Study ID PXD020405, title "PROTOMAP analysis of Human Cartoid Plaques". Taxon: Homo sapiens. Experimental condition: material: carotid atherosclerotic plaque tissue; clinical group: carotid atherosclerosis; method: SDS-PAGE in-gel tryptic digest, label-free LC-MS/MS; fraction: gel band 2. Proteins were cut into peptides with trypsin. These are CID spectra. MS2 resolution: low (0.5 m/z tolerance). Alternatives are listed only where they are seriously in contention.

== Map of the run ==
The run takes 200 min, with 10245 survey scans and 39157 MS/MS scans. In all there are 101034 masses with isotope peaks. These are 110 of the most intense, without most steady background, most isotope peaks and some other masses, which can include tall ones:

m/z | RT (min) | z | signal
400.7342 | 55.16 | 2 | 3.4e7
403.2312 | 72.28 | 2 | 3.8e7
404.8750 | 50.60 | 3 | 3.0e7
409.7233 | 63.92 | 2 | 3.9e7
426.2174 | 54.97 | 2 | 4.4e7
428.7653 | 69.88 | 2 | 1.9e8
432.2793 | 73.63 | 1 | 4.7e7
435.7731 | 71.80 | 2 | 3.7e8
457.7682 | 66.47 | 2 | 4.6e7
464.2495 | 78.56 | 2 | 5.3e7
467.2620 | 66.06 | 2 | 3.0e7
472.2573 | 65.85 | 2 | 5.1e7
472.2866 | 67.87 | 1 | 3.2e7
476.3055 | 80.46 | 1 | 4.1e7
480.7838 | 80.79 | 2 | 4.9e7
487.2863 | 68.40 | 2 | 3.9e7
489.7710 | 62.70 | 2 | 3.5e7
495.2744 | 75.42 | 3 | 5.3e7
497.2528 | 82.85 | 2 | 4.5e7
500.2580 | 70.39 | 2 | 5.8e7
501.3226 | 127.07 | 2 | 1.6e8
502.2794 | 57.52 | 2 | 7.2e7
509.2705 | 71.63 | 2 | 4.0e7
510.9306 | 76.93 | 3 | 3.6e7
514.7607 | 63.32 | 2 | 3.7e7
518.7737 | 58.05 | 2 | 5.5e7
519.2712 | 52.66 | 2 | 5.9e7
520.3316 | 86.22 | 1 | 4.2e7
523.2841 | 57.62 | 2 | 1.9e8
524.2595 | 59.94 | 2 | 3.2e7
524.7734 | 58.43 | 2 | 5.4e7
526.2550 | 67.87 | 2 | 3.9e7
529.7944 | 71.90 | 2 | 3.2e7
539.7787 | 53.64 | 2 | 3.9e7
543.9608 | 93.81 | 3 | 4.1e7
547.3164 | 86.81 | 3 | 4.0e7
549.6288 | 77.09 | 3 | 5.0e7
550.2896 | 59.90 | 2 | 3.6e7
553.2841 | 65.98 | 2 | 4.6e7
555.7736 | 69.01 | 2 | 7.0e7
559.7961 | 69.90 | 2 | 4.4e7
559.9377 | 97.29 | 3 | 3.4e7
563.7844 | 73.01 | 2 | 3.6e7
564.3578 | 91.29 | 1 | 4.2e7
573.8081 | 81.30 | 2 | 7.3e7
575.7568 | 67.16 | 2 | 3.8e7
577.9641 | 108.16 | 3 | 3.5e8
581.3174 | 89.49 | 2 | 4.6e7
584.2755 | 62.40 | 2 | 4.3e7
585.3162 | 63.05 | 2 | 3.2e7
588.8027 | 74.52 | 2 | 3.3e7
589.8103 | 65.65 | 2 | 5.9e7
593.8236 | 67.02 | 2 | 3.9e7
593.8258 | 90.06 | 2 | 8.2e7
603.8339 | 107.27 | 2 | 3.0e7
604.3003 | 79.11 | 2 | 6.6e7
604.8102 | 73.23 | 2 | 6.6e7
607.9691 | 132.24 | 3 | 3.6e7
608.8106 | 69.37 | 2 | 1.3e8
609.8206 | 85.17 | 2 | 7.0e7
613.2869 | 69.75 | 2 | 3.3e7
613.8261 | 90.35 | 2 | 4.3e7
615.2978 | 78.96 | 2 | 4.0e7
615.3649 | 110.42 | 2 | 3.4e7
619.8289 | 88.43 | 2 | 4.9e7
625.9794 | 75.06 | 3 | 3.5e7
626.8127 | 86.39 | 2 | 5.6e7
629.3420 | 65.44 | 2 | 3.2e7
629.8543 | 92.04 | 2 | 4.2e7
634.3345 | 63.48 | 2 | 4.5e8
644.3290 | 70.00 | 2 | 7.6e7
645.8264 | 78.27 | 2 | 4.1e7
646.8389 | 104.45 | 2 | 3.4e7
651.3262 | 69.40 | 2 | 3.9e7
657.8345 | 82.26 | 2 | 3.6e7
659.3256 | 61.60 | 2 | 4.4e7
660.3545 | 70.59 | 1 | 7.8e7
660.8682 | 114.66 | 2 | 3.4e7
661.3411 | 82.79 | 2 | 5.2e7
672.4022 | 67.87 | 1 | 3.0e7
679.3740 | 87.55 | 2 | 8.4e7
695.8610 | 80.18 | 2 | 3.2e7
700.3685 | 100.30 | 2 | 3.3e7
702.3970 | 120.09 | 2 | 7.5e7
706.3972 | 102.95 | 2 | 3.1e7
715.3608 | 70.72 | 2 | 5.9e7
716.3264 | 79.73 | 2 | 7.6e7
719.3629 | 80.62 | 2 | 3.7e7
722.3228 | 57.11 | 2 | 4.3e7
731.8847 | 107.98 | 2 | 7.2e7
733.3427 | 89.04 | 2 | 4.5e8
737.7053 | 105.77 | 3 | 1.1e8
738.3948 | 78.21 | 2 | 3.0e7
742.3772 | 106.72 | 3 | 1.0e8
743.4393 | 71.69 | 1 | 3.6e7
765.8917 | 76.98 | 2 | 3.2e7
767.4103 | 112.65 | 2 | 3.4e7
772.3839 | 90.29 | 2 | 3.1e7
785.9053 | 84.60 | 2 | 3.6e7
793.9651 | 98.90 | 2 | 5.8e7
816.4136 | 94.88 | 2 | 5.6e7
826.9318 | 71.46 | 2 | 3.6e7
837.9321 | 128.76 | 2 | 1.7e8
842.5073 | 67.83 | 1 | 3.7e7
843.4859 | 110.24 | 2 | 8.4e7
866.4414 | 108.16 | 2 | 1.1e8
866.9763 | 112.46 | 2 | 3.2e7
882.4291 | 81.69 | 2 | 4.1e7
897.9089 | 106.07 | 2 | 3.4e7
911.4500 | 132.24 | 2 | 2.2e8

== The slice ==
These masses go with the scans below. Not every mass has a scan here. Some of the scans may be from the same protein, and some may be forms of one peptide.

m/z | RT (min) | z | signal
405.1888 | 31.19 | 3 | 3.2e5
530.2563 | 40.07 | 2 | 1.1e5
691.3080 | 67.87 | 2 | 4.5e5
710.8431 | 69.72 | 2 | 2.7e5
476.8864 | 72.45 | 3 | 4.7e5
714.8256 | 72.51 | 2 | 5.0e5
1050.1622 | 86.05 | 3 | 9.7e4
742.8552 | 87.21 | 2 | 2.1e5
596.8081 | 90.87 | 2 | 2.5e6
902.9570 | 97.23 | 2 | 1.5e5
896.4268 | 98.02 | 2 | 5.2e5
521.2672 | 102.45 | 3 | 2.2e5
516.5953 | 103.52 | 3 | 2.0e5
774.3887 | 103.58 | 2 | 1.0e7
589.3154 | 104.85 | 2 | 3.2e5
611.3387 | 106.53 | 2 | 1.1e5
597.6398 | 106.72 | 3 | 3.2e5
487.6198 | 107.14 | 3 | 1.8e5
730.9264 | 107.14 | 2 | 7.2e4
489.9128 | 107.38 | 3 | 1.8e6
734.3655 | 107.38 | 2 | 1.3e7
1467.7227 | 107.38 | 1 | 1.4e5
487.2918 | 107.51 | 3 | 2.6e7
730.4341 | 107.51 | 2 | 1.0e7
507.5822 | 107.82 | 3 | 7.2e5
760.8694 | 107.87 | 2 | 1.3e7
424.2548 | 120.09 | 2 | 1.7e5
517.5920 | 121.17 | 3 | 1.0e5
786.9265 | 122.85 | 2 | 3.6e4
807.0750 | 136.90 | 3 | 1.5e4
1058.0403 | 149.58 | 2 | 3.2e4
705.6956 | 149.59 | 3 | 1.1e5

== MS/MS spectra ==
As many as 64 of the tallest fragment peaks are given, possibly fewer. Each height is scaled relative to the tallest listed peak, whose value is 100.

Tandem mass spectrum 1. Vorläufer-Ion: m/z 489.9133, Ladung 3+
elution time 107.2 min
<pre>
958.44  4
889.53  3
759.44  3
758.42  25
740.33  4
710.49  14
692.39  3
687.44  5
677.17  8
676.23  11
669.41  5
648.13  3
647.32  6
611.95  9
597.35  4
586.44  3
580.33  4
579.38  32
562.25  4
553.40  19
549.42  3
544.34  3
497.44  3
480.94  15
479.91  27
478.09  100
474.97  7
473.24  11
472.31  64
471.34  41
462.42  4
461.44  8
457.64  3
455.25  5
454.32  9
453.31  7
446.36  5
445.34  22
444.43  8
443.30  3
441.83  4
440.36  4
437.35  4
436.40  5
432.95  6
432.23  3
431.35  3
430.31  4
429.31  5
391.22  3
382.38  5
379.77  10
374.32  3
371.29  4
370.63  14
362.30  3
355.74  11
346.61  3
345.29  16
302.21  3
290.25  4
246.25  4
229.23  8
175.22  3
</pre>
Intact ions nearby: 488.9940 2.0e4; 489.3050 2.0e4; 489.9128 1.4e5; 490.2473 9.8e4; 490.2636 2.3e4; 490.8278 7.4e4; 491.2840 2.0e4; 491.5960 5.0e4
Interpretation: QQSLETAMSFVAR
Probability: 99%
Source protein: Collagen alpha-3(VI) chain (COL6A3, P12111)
Fragment annotation:
175.22  y1
246.25  y2
345.29  y3
355.74  y6^2
370.63  b7-H2O^2
379.77  b7^2
391.22  y7^2
441.83  y8^2
445.34  b8^2
479.91  b9-H2O^2
553.40  b10-H2O^2
579.38  y5
580.33  y5 isotope
586.44  b5
611.95  b11^2
687.44  b6
710.49  y6
758.42  b7
759.44  b7 isotope
889.53  b8

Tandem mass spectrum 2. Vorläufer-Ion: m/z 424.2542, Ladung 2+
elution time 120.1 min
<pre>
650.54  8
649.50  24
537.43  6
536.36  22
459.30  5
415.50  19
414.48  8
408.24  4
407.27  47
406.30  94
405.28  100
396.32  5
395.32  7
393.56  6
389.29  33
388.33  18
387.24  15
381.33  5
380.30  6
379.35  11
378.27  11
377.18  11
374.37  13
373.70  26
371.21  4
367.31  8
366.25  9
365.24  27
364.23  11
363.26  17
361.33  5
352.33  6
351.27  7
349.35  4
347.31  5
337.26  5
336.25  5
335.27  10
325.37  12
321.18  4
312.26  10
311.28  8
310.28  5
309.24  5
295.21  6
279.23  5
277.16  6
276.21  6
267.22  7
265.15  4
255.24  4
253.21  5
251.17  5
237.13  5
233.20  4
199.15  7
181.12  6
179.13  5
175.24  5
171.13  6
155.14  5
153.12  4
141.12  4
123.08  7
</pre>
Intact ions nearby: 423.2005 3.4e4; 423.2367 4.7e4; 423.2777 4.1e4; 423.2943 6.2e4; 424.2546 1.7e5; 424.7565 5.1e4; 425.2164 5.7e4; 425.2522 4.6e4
Interpretation: TPLFLTR
Probability: 99%
Source protein: Collagen alpha-3(VI) chain (COL6A3, P12111)
Fragment annotation:
171.13  a2
175.24  y1
181.12  b2-H2O
199.15  b2
276.21  y2
312.26  b3
325.37  y5^2
373.70  y6^2
389.29  y3
415.50  p-H2O^2
459.30  b4
536.36  y4
537.43  y4 isotope
649.50  y5
650.54  y5 isotope

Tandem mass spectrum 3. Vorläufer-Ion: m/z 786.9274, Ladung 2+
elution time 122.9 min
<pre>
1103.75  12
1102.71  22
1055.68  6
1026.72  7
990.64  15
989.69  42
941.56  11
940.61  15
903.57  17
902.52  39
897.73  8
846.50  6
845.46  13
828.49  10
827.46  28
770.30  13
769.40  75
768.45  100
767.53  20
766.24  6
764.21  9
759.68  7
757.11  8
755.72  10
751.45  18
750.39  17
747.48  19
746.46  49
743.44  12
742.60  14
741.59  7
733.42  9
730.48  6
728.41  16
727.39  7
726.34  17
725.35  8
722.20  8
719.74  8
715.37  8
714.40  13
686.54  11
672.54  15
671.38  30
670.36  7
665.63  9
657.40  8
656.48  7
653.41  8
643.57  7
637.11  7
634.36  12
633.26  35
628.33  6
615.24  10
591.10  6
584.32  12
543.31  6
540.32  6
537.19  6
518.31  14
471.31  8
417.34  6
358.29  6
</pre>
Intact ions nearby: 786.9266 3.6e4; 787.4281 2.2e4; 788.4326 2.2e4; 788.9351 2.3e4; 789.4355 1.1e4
Interpretation: IEEVLSGVLDTELR
Probability: 99%
Source protein: Protein SON (SON, P18583)
Fragment annotation:
417.34  y3
471.31  b4
518.31  y4
584.32  b5
633.26  y5
634.36  y5 isotope
653.41  b6-H2O
671.38  b6
672.54  b6 isotope
728.41  b7
730.48  y13^2
746.46  y6
747.48  y6 isotope
827.46  b8
845.46  y7
846.50  y7 isotope
902.52  y8
903.57  y8 isotope
940.61  b9
941.56  b9 isotope
989.69  y9
990.64  y9 isotope
1055.68  b10
1102.71  y10
1103.75  y10 isotope

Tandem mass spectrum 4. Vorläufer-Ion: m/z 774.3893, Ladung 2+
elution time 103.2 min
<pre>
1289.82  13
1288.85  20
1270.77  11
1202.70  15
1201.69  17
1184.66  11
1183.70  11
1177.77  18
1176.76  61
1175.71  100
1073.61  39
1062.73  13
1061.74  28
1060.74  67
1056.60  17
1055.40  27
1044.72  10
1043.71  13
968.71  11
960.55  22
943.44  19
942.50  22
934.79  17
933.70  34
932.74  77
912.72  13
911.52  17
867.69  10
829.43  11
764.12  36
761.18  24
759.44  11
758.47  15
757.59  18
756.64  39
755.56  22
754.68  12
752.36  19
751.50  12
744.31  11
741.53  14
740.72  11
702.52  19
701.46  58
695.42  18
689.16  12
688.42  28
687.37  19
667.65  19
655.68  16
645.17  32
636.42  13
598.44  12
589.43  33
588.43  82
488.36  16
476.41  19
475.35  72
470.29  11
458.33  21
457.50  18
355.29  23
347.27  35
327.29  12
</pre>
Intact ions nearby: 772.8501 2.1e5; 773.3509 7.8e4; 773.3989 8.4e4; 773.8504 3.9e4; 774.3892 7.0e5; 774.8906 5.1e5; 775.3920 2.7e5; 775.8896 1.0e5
Interpretation: GDSIDQC[+57.0215]ALIQSIK
Probability: 99%
Source protein: Collagen alpha-3(VI) chain (COL6A3, P12111)
Fragment annotation:
347.27  y3
355.29  b4-H2O
470.29  b5-H2O
475.35  y4
476.41  y4 isotope
488.36  b5
588.43  y5
589.43  y5 isotope
598.44  b6-H2O
645.17  y11^2
701.46  y6
702.52  y6 isotope
755.56  y7-NH3
829.43  b8-H2O
932.74  y8
933.70  y8 isotope
942.50  b9-H2O
960.55  b9
1043.71  y9-NH3
1044.72  y9-NH3 isotope
1060.74  y9
1061.74  y9 isotope
1073.61  b10
1175.71  y10
1176.76  y10 isotope
1183.70  b11-H2O
1184.66  b11-NH3
1201.69  b11
1202.70  b11 isotope
1270.77  y11-H2O or b12-H2O
1288.85  y11
1289.82  y11 isotope

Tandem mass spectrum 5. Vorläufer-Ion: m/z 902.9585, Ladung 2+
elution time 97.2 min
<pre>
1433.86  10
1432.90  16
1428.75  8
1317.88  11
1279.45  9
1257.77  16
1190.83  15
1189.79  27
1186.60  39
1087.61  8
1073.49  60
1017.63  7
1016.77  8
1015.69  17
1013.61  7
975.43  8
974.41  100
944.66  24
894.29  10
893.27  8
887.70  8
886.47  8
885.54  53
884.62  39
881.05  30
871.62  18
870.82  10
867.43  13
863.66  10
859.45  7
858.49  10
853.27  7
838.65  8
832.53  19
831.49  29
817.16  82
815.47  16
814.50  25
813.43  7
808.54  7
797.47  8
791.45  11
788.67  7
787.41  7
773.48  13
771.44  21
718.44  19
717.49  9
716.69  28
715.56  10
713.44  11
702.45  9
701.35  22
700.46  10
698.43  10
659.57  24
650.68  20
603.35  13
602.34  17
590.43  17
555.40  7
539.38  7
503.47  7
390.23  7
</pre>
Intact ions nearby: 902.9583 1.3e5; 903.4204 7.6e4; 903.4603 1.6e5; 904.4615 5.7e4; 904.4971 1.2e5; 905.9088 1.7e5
Compared with scan 4, the neutral mass is about 257.14 Da heavier. Moved by the same mass: that scan's y8 to 1189.79 (y10 here), y9 to 1317.88 (y11 here), y10 to 1432.90 (y12 here).
Interpretation: GDSIDQC[+71.0371]ALIQSIKDK
Probability: 90%
Source protein: Collagen alpha-3(VI) chain (COL6A3, P12111)
Fragment annotation:
390.23  y3
503.47  y4
590.43  y5
659.57  y11^2
700.46  y6-H2O
718.44  y6
773.48  b7-NH3 or y13^2
813.43  y7-H2O
814.50  y7-NH3
815.47  y7-NH3 isotope
817.16  y14^2
831.49  y7
832.53  y7 isotope
894.29  p-H2O^2
944.66  y8
974.41  b9
975.43  b9 isotope
1015.69  y9
1016.77  y9 isotope
1087.61  b10
1189.79  y10
1190.83  y10 isotope
1317.88  y11
1432.90  y12
1433.86  y12 isotope

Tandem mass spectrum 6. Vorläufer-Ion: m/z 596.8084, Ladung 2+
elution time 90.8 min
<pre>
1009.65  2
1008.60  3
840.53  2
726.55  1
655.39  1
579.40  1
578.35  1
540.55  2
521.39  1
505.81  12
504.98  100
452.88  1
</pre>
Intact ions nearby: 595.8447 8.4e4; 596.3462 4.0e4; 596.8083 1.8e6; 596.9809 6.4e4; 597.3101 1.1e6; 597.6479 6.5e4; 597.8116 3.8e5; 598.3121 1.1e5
Interpretation: IAPANADFAFR
Probability: 99%
Source protein: Kallistatin (SERPINA4, P29622)
Fragment annotation:
504.98  y9^2
521.39  b6-NH3
1008.60  y9
1009.65  y9 isotope

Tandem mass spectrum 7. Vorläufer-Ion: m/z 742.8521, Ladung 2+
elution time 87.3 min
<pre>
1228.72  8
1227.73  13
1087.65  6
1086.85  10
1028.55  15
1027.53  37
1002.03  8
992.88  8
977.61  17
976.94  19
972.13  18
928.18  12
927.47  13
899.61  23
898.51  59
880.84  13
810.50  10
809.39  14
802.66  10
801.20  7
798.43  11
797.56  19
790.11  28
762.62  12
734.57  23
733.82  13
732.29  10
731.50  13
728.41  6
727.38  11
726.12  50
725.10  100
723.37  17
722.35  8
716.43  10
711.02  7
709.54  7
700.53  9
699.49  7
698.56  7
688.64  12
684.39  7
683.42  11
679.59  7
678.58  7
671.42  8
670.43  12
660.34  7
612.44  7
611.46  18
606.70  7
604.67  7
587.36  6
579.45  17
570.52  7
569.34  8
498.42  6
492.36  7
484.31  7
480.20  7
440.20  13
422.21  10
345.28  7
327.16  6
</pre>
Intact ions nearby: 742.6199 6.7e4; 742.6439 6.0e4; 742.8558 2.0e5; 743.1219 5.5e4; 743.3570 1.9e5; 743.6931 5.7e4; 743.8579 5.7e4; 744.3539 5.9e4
Interpretation: Q[+0.9840]QSLETAM[+15.9949]SFVAR
Probability: 80%
Also possible: QQ[+0.9840]SLETAM[+15.9949]SFVAR (15%)
The peaks do not settle the modification site.
Source protein: Collagen alpha-3(VI) chain (COL6A3, P12111)
Fragment annotation for the first candidate:
327.16  b3-H2O
440.20  b4-H2O
492.36  y4
569.34  b5-H2O
579.45  y5
587.36  b5
660.34  a6
670.43  b6-H2O
678.58  y12^2
709.54  y6-NH3
733.82  p-H2O^2
797.56  y7
798.43  y7 isotope
898.51  y8
899.61  y8 isotope
1027.53  y9
1028.55  y9 isotope
1227.73  y11
1228.72  y11 isotope

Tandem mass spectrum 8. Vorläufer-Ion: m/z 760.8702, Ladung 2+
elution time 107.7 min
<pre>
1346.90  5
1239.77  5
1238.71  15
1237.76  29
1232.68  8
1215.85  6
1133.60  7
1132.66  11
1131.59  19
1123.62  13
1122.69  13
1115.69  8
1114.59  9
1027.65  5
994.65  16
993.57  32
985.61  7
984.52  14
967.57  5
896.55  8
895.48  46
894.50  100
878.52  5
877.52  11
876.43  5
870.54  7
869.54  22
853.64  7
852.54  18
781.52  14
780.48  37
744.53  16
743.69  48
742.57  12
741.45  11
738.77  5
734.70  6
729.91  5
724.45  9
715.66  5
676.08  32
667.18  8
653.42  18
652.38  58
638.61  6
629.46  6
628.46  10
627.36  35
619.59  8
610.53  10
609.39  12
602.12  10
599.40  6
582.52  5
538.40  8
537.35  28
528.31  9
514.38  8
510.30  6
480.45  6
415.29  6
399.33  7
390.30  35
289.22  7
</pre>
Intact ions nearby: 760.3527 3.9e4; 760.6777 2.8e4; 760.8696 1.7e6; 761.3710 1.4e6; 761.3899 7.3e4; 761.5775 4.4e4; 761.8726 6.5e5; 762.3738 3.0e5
Interpretation: GLIDEVNQDFTNR
Probability: 99%
Source protein: Fibrinogen alpha chain (FGA, P02671)
Fragment annotation:
289.22  y2
390.30  y3
399.33  b4
510.30  b5-H2O
528.31  b5
537.35  y4
538.40  y4 isotope
599.40  a6
609.39  b6-H2O
619.59  y10^2
627.36  b6
628.46  b6 isotope
652.38  y5
653.42  y5 isotope
676.08  y11^2
724.45  b7-NH3
741.45  b7
780.48  y6
781.52  y6 isotope
852.54  b8-NH3
853.64  b8-NH3 isotope
869.54  b8
870.54  b8 isotope
876.43  y7-H2O
877.52  y7-NH3
878.52  y7-NH3 isotope
894.50  y7
895.48  y7 isotope
967.57  b9-NH3
984.52  b9
985.61  b9 isotope
993.57  y8
994.65  y8 isotope
1114.59  b10-NH3
1115.69  b10-NH3 isotope
1122.69  y9
1131.59  b10
1132.66  b10 isotope
1232.68  b11
1237.76  y10
1238.71  y10 isotope

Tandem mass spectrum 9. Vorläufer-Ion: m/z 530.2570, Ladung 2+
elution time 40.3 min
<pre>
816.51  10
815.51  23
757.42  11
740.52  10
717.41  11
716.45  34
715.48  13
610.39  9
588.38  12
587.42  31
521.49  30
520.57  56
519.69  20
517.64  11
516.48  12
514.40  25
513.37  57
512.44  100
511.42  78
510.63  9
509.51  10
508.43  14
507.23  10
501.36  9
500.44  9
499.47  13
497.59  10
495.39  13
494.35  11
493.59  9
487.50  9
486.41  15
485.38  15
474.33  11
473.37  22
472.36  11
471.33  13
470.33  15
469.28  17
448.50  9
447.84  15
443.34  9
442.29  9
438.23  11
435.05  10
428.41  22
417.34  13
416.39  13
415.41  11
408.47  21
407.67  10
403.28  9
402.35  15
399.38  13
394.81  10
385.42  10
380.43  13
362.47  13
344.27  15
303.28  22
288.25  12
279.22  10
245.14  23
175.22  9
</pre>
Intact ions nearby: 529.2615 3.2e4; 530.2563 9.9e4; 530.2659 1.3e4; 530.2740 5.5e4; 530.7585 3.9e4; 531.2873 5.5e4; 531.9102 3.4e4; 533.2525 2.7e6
Interpretation: DEVQN[+0.9840]AVQR
Probability: 90%
Also possible: DEVQ[+0.9840]NAVQR (5%)
The peaks do not settle the modification site.
Source protein: Collagen alpha-3(VI) chain (COL6A3, P12111)
Fragment annotation for the first candidate:
175.22  y1
245.14  b2
303.28  y2
344.27  b3
402.35  y3
408.47  y7^2
473.37  y4
587.42  b5
588.38  y5
716.45  y6
717.41  y6 isotope
757.42  b7
815.51  y7
816.51  y7 isotope

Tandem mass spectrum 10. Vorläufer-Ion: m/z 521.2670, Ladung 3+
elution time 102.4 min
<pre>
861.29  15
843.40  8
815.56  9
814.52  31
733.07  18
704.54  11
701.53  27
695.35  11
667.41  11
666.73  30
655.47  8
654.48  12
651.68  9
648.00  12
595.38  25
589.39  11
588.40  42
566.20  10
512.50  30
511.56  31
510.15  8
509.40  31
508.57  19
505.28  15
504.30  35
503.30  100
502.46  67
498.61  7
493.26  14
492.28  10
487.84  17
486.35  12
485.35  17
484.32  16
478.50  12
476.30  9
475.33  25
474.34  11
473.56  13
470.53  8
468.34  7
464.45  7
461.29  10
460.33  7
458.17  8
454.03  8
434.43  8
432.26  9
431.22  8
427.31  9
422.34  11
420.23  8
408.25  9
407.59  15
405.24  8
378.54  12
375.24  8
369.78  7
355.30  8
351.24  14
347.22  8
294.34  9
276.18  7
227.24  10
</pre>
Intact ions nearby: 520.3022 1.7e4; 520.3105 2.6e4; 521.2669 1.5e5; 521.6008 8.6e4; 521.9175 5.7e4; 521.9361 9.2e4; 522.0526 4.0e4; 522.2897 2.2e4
Against scan 4, the neutral mass is about 14.02 Da heavier. Shared peaks include scan 4's y3, y4, y5 and y6.
Interpretation: GDSIDQC[+71.0371]ALIQSIK
Probability: 70%
Also possible: anything else (30%)
Source protein: Collagen alpha-3(VI) chain (COL6A3, P12111), if the peptide is right
Fragment annotation:
347.22  y3
431.22  b8^2
460.33  a5
475.33  y4
476.30  y4 isotope
487.84  b9^2
588.40  y5
589.39  y5 isotope
595.38  y10^2
695.35  y12^2
701.53  y6
861.29  b8

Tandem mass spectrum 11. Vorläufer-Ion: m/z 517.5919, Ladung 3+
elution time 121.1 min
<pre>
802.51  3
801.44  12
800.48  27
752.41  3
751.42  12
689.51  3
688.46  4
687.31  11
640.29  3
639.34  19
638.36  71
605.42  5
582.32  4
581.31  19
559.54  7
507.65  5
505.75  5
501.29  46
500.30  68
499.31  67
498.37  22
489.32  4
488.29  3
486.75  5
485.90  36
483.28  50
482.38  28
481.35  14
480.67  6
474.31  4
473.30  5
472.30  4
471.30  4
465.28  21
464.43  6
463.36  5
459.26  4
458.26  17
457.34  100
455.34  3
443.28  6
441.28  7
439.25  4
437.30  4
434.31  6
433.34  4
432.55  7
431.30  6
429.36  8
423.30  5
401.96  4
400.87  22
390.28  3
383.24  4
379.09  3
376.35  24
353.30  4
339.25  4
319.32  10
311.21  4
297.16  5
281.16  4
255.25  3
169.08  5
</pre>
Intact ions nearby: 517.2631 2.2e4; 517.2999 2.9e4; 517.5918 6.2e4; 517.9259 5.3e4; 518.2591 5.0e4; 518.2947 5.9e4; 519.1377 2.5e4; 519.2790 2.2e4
Interpretation: no reliable match

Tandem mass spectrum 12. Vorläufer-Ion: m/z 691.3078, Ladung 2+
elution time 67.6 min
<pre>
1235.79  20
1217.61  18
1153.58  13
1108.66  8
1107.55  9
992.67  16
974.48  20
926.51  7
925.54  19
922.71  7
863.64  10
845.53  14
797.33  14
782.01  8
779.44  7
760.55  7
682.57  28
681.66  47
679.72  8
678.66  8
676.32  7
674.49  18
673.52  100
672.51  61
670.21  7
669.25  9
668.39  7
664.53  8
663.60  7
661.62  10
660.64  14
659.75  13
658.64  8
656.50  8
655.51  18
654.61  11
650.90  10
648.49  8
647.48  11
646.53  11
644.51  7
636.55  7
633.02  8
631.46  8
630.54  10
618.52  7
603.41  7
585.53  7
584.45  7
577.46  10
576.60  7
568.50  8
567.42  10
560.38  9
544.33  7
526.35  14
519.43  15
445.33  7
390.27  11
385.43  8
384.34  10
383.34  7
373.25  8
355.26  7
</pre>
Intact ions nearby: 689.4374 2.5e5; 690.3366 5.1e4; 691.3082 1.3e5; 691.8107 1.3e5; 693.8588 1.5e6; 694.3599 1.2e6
Interpretation: EVDLKDYEDQQ
Probability: 99%
Source protein: Fibrinogen alpha chain (FGA, P02671)
Fragment annotation:
373.25  y3-NH3
390.27  y3
519.43  y4
567.42  b5-H2O
577.46  y9^2
585.53  b5
664.53  y5-H2O
672.51  a6
779.44  y6-H2O
797.33  y6
845.53  b7-H2O
863.64  b7
925.54  y7
926.51  y7 isotope
974.48  b8-H2O
992.67  b8
1107.55  b9
1108.66  b9 isotope
1153.58  y9
1217.61  b10-H2O
1235.79  b10

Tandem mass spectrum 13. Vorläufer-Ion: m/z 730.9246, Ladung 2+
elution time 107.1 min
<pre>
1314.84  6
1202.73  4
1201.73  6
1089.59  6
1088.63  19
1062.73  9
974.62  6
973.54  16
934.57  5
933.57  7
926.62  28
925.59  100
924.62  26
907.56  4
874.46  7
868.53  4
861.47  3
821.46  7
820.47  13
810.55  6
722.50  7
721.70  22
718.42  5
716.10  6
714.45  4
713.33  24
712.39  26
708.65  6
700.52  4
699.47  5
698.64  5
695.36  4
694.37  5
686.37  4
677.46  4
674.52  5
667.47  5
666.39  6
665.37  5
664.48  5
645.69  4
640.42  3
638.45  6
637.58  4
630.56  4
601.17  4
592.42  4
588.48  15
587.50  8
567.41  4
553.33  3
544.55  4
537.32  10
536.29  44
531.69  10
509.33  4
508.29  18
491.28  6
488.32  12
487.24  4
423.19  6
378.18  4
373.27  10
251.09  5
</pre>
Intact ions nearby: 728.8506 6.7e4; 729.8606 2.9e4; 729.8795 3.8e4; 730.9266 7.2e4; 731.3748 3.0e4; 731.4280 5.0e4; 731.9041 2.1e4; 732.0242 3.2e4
Interpretation: IGDLHPQIVN[+0.9840]LLK
Probability: 99%
Source protein: Collagen alpha-3(VI) chain (COL6A3, P12111)
Fragment annotation:
373.27  y3
488.32  y4
508.29  a5
531.69  y9^2
536.29  b5
537.32  b5 isotope
587.50  y5
588.48  y10^2
674.52  y12^2
721.70  p-H2O^2
810.55  y7-H2O
874.46  b8
907.56  y8-H2O
925.59  y8
926.62  y8 isotope
973.54  b9
974.62  b9 isotope
1062.73  y9
1088.63  b10
1089.59  b10 isotope
1201.73  b11
1202.73  b11 isotope
1314.84  b12

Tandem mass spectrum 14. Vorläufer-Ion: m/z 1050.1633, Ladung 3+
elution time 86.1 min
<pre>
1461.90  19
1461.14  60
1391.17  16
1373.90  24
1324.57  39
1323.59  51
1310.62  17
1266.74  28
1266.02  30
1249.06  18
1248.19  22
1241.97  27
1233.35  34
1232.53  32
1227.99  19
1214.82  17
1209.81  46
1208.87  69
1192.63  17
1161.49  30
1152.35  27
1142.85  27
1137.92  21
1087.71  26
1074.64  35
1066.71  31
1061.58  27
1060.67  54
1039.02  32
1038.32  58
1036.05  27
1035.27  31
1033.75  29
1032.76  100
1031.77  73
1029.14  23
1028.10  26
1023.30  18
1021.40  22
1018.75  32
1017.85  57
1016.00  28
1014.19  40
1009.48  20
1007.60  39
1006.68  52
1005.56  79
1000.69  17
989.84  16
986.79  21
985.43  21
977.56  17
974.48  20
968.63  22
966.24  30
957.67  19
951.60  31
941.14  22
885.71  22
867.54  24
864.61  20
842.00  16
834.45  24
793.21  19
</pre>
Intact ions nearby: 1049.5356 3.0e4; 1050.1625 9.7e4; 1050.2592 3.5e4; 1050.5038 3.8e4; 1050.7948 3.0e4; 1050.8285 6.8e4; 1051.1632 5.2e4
Interpretation: QSGQTDPLQKEELQSGVDAAN[+0.9840]SAAQQYQR
Probability: 85%
Also possible: anything else (15%)
Source protein: Ras GTPase-activating-like protein IQGAP1 (IQGAP1, P46940)
Fragment annotation:
864.61  y7
951.60  y8
1066.71  y9
1208.87  y11
1209.81  y11 isotope
1266.74  y23^2
1323.59  y12

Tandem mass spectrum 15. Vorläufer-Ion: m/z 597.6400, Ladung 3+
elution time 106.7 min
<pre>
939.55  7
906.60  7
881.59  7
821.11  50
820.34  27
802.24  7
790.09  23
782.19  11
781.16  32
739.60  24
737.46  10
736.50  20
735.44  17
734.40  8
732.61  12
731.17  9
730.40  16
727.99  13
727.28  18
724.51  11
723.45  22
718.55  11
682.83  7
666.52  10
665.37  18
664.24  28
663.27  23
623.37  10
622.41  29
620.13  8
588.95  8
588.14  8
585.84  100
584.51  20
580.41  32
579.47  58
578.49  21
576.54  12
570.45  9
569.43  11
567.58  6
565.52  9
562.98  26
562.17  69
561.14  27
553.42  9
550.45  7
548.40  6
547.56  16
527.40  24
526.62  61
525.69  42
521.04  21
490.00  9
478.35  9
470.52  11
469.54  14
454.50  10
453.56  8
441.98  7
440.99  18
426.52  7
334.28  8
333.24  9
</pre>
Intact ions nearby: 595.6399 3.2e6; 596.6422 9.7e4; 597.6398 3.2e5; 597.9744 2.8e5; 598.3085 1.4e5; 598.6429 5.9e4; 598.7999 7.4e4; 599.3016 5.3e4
Interpretation: LVTPGETPSWTGSGFVR
Probability: 45%
Also possible: anything else (55%)
Source protein: Laminin subunit beta-2 (LAMB2, P55268), if the peptide is right
Fragment annotation:
478.35  y4
525.69  b10-H2O^2
547.56  y10^2
622.41  y6
623.37  y6 isotope
723.45  y7
724.51  y7 isotope
739.60  y14^2
790.09  y15^2

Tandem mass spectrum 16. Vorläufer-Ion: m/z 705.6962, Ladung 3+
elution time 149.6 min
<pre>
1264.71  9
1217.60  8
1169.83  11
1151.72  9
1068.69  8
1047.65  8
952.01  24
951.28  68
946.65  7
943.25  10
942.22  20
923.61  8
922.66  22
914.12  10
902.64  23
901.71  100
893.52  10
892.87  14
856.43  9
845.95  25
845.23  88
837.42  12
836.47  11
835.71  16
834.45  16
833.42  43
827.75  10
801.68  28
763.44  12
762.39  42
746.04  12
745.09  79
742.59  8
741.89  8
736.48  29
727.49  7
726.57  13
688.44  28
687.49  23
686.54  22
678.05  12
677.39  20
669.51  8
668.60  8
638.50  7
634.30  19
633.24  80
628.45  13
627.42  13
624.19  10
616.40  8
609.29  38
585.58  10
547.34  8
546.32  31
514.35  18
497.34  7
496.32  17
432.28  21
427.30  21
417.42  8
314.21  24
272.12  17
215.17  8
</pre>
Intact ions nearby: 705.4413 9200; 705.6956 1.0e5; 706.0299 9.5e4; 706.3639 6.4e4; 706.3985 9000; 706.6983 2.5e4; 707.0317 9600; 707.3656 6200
Interpretation: DVVLSIVNDLTIAESNC[+57.0215]PR
Probability: 99%
Source protein: Collagen alpha-3(VI) chain (COL6A3, P12111)
Fragment annotation:
215.17  b2
272.12  y2
314.21  b3
417.42  y7^2
427.30  b4
432.28  y3
496.32  b5-H2O
497.34  b5-H2O isotope
514.35  b5
546.32  y4
547.34  y4 isotope
585.58  b11^2
616.40  y5-NH3
627.42  b6
633.24  y5
634.30  y5 isotope
638.50  y11^2
668.60  b13-H2O^2
677.39  b13^2
686.54  y12-H2O^2
726.57  b7
727.49  b7 isotope
741.89  b14^2
745.09  y13^2
762.39  y6
763.44  y6 isotope
801.68  y14^2
833.42  y7
834.45  y7 isotope
845.23  y15^2
901.71  y16^2
922.66  b17^2
942.22  y17-H2O^2
946.65  y8
951.28  y17^2
1047.65  y9
1068.69  b10
1151.72  b11-H2O
1169.83  b11

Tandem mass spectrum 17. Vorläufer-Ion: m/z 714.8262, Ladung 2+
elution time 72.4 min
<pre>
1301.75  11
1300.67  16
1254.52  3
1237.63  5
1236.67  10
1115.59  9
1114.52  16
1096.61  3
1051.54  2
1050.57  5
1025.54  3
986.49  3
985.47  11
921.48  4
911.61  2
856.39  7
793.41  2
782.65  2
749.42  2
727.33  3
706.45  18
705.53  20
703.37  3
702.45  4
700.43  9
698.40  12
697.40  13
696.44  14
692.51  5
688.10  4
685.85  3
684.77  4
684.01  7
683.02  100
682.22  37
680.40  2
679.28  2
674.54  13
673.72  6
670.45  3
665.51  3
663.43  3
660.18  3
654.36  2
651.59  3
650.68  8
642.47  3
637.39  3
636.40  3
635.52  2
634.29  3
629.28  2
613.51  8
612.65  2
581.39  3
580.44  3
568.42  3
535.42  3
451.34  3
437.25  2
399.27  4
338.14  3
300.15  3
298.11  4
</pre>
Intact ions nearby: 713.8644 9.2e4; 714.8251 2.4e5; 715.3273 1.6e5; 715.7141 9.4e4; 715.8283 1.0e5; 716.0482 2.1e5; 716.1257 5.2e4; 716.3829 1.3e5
Interpretation: KWQ[+0.9840]EEM[+15.9949]ELYR
Probability: 98%
Source protein: Apolipoprotein A-I (APOA1, P02647)
Fragment annotation:
298.11  b2-NH3
338.14  y2
451.34  y3
580.44  y4
702.45  b5
705.53  p-H2O^2
727.33  y5
856.39  y6
985.47  y7
986.49  y7 isotope
1096.61  y8-H2O
1114.52  y8
1115.59  y8 isotope
1236.67  b9-H2O
1254.52  b9
1300.67  y9
1301.75  y9 isotope

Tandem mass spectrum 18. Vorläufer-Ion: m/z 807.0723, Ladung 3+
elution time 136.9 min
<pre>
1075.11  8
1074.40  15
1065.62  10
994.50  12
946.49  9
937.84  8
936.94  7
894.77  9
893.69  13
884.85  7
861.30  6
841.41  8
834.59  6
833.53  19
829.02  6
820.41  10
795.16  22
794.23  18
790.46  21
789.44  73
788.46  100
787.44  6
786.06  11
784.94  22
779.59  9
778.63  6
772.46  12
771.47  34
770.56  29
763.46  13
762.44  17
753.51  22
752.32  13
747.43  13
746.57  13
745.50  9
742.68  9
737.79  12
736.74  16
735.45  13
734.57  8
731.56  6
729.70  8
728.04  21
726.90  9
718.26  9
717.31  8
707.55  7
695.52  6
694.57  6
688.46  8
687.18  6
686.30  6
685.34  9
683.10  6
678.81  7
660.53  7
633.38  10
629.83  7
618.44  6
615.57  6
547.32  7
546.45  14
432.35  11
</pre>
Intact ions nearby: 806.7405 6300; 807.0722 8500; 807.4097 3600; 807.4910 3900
Interpretation: M[+15.9949]RDVVLSIVNDLTIAESNC[+57.0215]PR via the M+1 peak
Probability: 80%
Also possible: M[+15.9949]RDVVLSIVN[+0.9840]DLTIAESNC[+57.0215]PR (5%); anything else (15%)
Source protein: Collagen alpha-3(VI) chain (COL6A3, P12111)
Fragment annotation for the first candidate:
432.35  y3
546.45  y4
633.38  y5
695.52  y12^2
762.44  y6
829.02  b15^2
833.53  y7
834.59  y7 isotope
893.69  b16^2
946.49  y8
994.50  b18^2
1074.40  b19^2

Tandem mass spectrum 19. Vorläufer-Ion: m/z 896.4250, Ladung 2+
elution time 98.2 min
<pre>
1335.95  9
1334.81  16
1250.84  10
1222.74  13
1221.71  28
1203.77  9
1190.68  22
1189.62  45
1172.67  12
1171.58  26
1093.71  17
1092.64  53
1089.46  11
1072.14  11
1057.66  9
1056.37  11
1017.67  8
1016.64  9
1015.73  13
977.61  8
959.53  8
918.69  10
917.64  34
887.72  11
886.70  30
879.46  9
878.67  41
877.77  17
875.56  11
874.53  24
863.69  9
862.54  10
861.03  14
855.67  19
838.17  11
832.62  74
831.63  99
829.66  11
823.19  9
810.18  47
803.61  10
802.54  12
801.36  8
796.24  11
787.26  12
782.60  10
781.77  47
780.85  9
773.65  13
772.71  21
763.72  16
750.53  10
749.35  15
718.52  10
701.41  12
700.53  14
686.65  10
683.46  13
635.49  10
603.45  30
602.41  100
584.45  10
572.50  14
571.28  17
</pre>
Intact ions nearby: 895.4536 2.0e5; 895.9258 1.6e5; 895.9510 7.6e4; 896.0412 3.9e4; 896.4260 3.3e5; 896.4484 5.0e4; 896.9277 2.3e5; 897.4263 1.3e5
Interpretation: SNQQLEN[+0.9840]DLNLM[+15.9949]DIK
Probability: 95%
Source protein: Ras GTPase-activating-like protein IQGAP1 (IQGAP1, P46940)
Fragment annotation:
571.28  b5
635.49  y5
683.46  b6-NH3
700.53  b6
749.35  y6
862.54  y7
977.61  y8
1092.64  y9
1093.71  y9 isotope
1221.71  y10
1222.74  y10 isotope
1334.81  y11
1335.95  y11 isotope

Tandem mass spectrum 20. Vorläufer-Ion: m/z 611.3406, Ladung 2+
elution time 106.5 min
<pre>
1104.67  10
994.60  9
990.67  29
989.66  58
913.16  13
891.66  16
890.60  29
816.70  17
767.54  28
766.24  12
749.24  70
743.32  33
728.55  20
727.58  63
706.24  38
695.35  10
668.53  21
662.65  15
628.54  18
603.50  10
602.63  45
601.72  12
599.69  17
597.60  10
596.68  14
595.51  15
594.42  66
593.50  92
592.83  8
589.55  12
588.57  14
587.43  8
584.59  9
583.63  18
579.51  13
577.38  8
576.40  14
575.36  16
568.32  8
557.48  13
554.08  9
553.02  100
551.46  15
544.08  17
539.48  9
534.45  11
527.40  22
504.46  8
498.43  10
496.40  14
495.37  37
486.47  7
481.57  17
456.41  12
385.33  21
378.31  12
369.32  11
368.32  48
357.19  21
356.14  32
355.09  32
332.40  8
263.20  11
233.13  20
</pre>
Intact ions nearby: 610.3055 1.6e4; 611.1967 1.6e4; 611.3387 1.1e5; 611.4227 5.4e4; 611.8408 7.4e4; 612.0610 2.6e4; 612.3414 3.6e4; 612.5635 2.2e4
Interpretation: VKDLATVYVDV
Probability: 99%
Source protein: Apolipoprotein A-I (APOA1, P02647)
Fragment annotation:
233.13  y2
332.40  y3
456.41  b4
486.47  b9-H2O^2
495.37  y4
496.40  y4 isotope
527.40  b5
553.02  b10^2 or y10-H2O^2
594.42  y5
595.51  y5 isotope
602.63  p-H2O^2
628.54  b6
695.35  y6
727.58  b7
728.55  b7 isotope
890.60  b8
891.66  b8 isotope
989.66  b9
990.67  b9 isotope
994.60  y9
1104.67  b10

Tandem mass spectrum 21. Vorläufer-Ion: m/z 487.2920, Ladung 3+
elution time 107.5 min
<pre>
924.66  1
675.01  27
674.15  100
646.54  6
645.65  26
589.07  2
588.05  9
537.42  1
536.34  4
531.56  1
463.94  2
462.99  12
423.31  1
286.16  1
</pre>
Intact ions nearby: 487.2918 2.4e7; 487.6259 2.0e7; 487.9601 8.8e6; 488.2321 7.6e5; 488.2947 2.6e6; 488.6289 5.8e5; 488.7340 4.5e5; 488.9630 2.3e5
Compared with scan 13, this peptide measures about 0.98 Da lighter. Recurring here: scan 13's b5, y10^2 and y12^2.
Interpretation: IGDLHPQIVNLLK
Probability: 90%
Source protein: Collagen alpha-3(VI) chain (COL6A3, P12111)
Fragment annotation:
286.16  b3
462.99  y8^2
536.34  b5
537.42  b5 isotope
588.05  y10^2
645.65  y11^2
674.15  y12^2
924.66  y8

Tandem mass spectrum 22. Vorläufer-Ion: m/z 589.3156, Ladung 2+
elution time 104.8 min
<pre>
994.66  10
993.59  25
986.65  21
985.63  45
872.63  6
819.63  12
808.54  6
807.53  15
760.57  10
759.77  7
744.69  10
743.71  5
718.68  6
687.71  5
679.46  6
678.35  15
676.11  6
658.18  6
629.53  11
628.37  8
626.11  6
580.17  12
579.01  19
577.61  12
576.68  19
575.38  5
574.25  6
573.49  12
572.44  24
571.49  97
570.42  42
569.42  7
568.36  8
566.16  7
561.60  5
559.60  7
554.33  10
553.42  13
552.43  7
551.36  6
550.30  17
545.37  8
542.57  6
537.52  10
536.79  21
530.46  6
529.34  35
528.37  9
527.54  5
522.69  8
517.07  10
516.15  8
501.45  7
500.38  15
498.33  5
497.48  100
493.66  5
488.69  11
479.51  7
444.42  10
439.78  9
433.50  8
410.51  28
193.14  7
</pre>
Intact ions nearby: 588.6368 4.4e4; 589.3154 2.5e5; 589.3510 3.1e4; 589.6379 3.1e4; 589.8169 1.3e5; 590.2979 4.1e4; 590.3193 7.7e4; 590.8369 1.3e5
Interpretation: ALWEKPFISS
Probability: 99%
Source protein: Kallistatin (SERPINA4, P29622)
Fragment annotation:
193.14  y2
497.48  y8^2
500.38  b4
550.30  y5
551.36  y5 isotope
628.37  b5
678.35  y6
679.46  y6 isotope
807.53  y7
808.54  y7 isotope
872.63  b7
985.63  b8
986.65  b8 isotope
993.59  y8
994.66  y8 isotope

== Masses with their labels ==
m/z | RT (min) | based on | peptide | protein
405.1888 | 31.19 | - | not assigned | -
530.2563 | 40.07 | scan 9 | DEVQN[+0.9840]AVQR (site uncertain) | COL6A3
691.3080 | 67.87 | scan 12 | EVDLKDYEDQQ | FGA
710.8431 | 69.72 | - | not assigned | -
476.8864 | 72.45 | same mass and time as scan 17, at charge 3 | KWQ[+0.9840]EEM[+15.9949]ELYR | APOA1
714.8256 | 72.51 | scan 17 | KWQ[+0.9840]EEM[+15.9949]ELYR | APOA1
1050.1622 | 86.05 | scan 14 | QSGQTDPLQKEELQSGVDAAN[+0.9840]SAAQQYQR | IQGAP1
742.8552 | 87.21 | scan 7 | Q[+0.9840]QSLETAM[+15.9949]SFVAR (site uncertain) | COL6A3
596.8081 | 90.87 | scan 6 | IAPANADFAFR | SERPINA4
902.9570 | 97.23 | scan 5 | GDSIDQC[+71.0371]ALIQSIKDK | COL6A3
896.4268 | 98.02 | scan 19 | SNQQLEN[+0.9840]DLNLM[+15.9949]DIK | IQGAP1
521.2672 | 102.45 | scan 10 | GDSIDQC[+71.0371]ALIQSIK (uncertain) | COL6A3, if the peptide is right
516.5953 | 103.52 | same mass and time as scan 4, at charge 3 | GDSIDQC[+57.0215]ALIQSIK | COL6A3
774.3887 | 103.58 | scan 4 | GDSIDQC[+57.0215]ALIQSIK | COL6A3
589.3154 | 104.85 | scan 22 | ALWEKPFISS | SERPINA4
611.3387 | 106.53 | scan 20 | VKDLATVYVDV | APOA1
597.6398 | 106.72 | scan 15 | LVTPGETPSWTGSGFVR (only a guess) | LAMB2, if the peptide is right
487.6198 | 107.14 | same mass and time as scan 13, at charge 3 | IGDLHPQIVN[+0.9840]LLK | COL6A3
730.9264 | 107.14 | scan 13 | IGDLHPQIVN[+0.9840]LLK | COL6A3
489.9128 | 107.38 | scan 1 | QQSLETAMSFVAR | COL6A3
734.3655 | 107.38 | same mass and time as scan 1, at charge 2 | QQSLETAMSFVAR | COL6A3
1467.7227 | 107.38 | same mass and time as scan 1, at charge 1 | QQSLETAMSFVAR | COL6A3
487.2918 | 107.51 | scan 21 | IGDLHPQIVNLLK | COL6A3
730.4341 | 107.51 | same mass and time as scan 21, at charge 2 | IGDLHPQIVNLLK | COL6A3
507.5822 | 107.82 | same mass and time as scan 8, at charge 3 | GLIDEVNQDFTNR | FGA
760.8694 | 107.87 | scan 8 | GLIDEVNQDFTNR | FGA
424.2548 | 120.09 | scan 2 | TPLFLTR | COL6A3
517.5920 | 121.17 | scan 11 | not assigned | -
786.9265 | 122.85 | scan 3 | IEEVLSGVLDTELR | SON
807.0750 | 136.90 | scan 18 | M[+15.9949]RDVVLSIVNDLTIAESNC[+57.0215]PR via the M+1 peak (modification uncertain) | COL6A3
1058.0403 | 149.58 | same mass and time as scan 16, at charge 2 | DVVLSIVNDLTIAESNC[+57.0215]PR | COL6A3
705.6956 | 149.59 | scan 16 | DVVLSIVNDLTIAESNC[+57.0215]PR | COL6A3

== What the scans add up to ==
- Scans 1, 2, 4, 5, 7, 9, 13, 16, 18 and 21: 8 peptides of Collagen alpha-3(VI) chain (COL6A3, P12111). These scans cover residues 1002-1014, 1293-1301, 2371-2386, 2421-2441, 2484-2496 and 2539-2545 of its 3177 residues. Scan 10 may belong here too.
- Scans 6 and 22: 2 peptides of Kallistatin (SERPINA4, P29622). These scans cover residues 51-61 and 217-226 of its 427 residues.
- Scans 8 and 12: 2 peptides of Fibrinogen alpha chain (FGA, P02671). These scans cover residues 72-84 and 191-201 of its 866 residues.
- Scans 14 and 19: 2 peptides of Ras GTPase-activating-like protein IQGAP1 (IQGAP1, P46940). These scans cover residues 359-387 and 902-916 of its 1657 residues.
- Scans 17 and 20: 2 peptides of Apolipoprotein A-I (APOA1, P02647). These scans cover residues 35-45 and 131-140 of its 267 residues.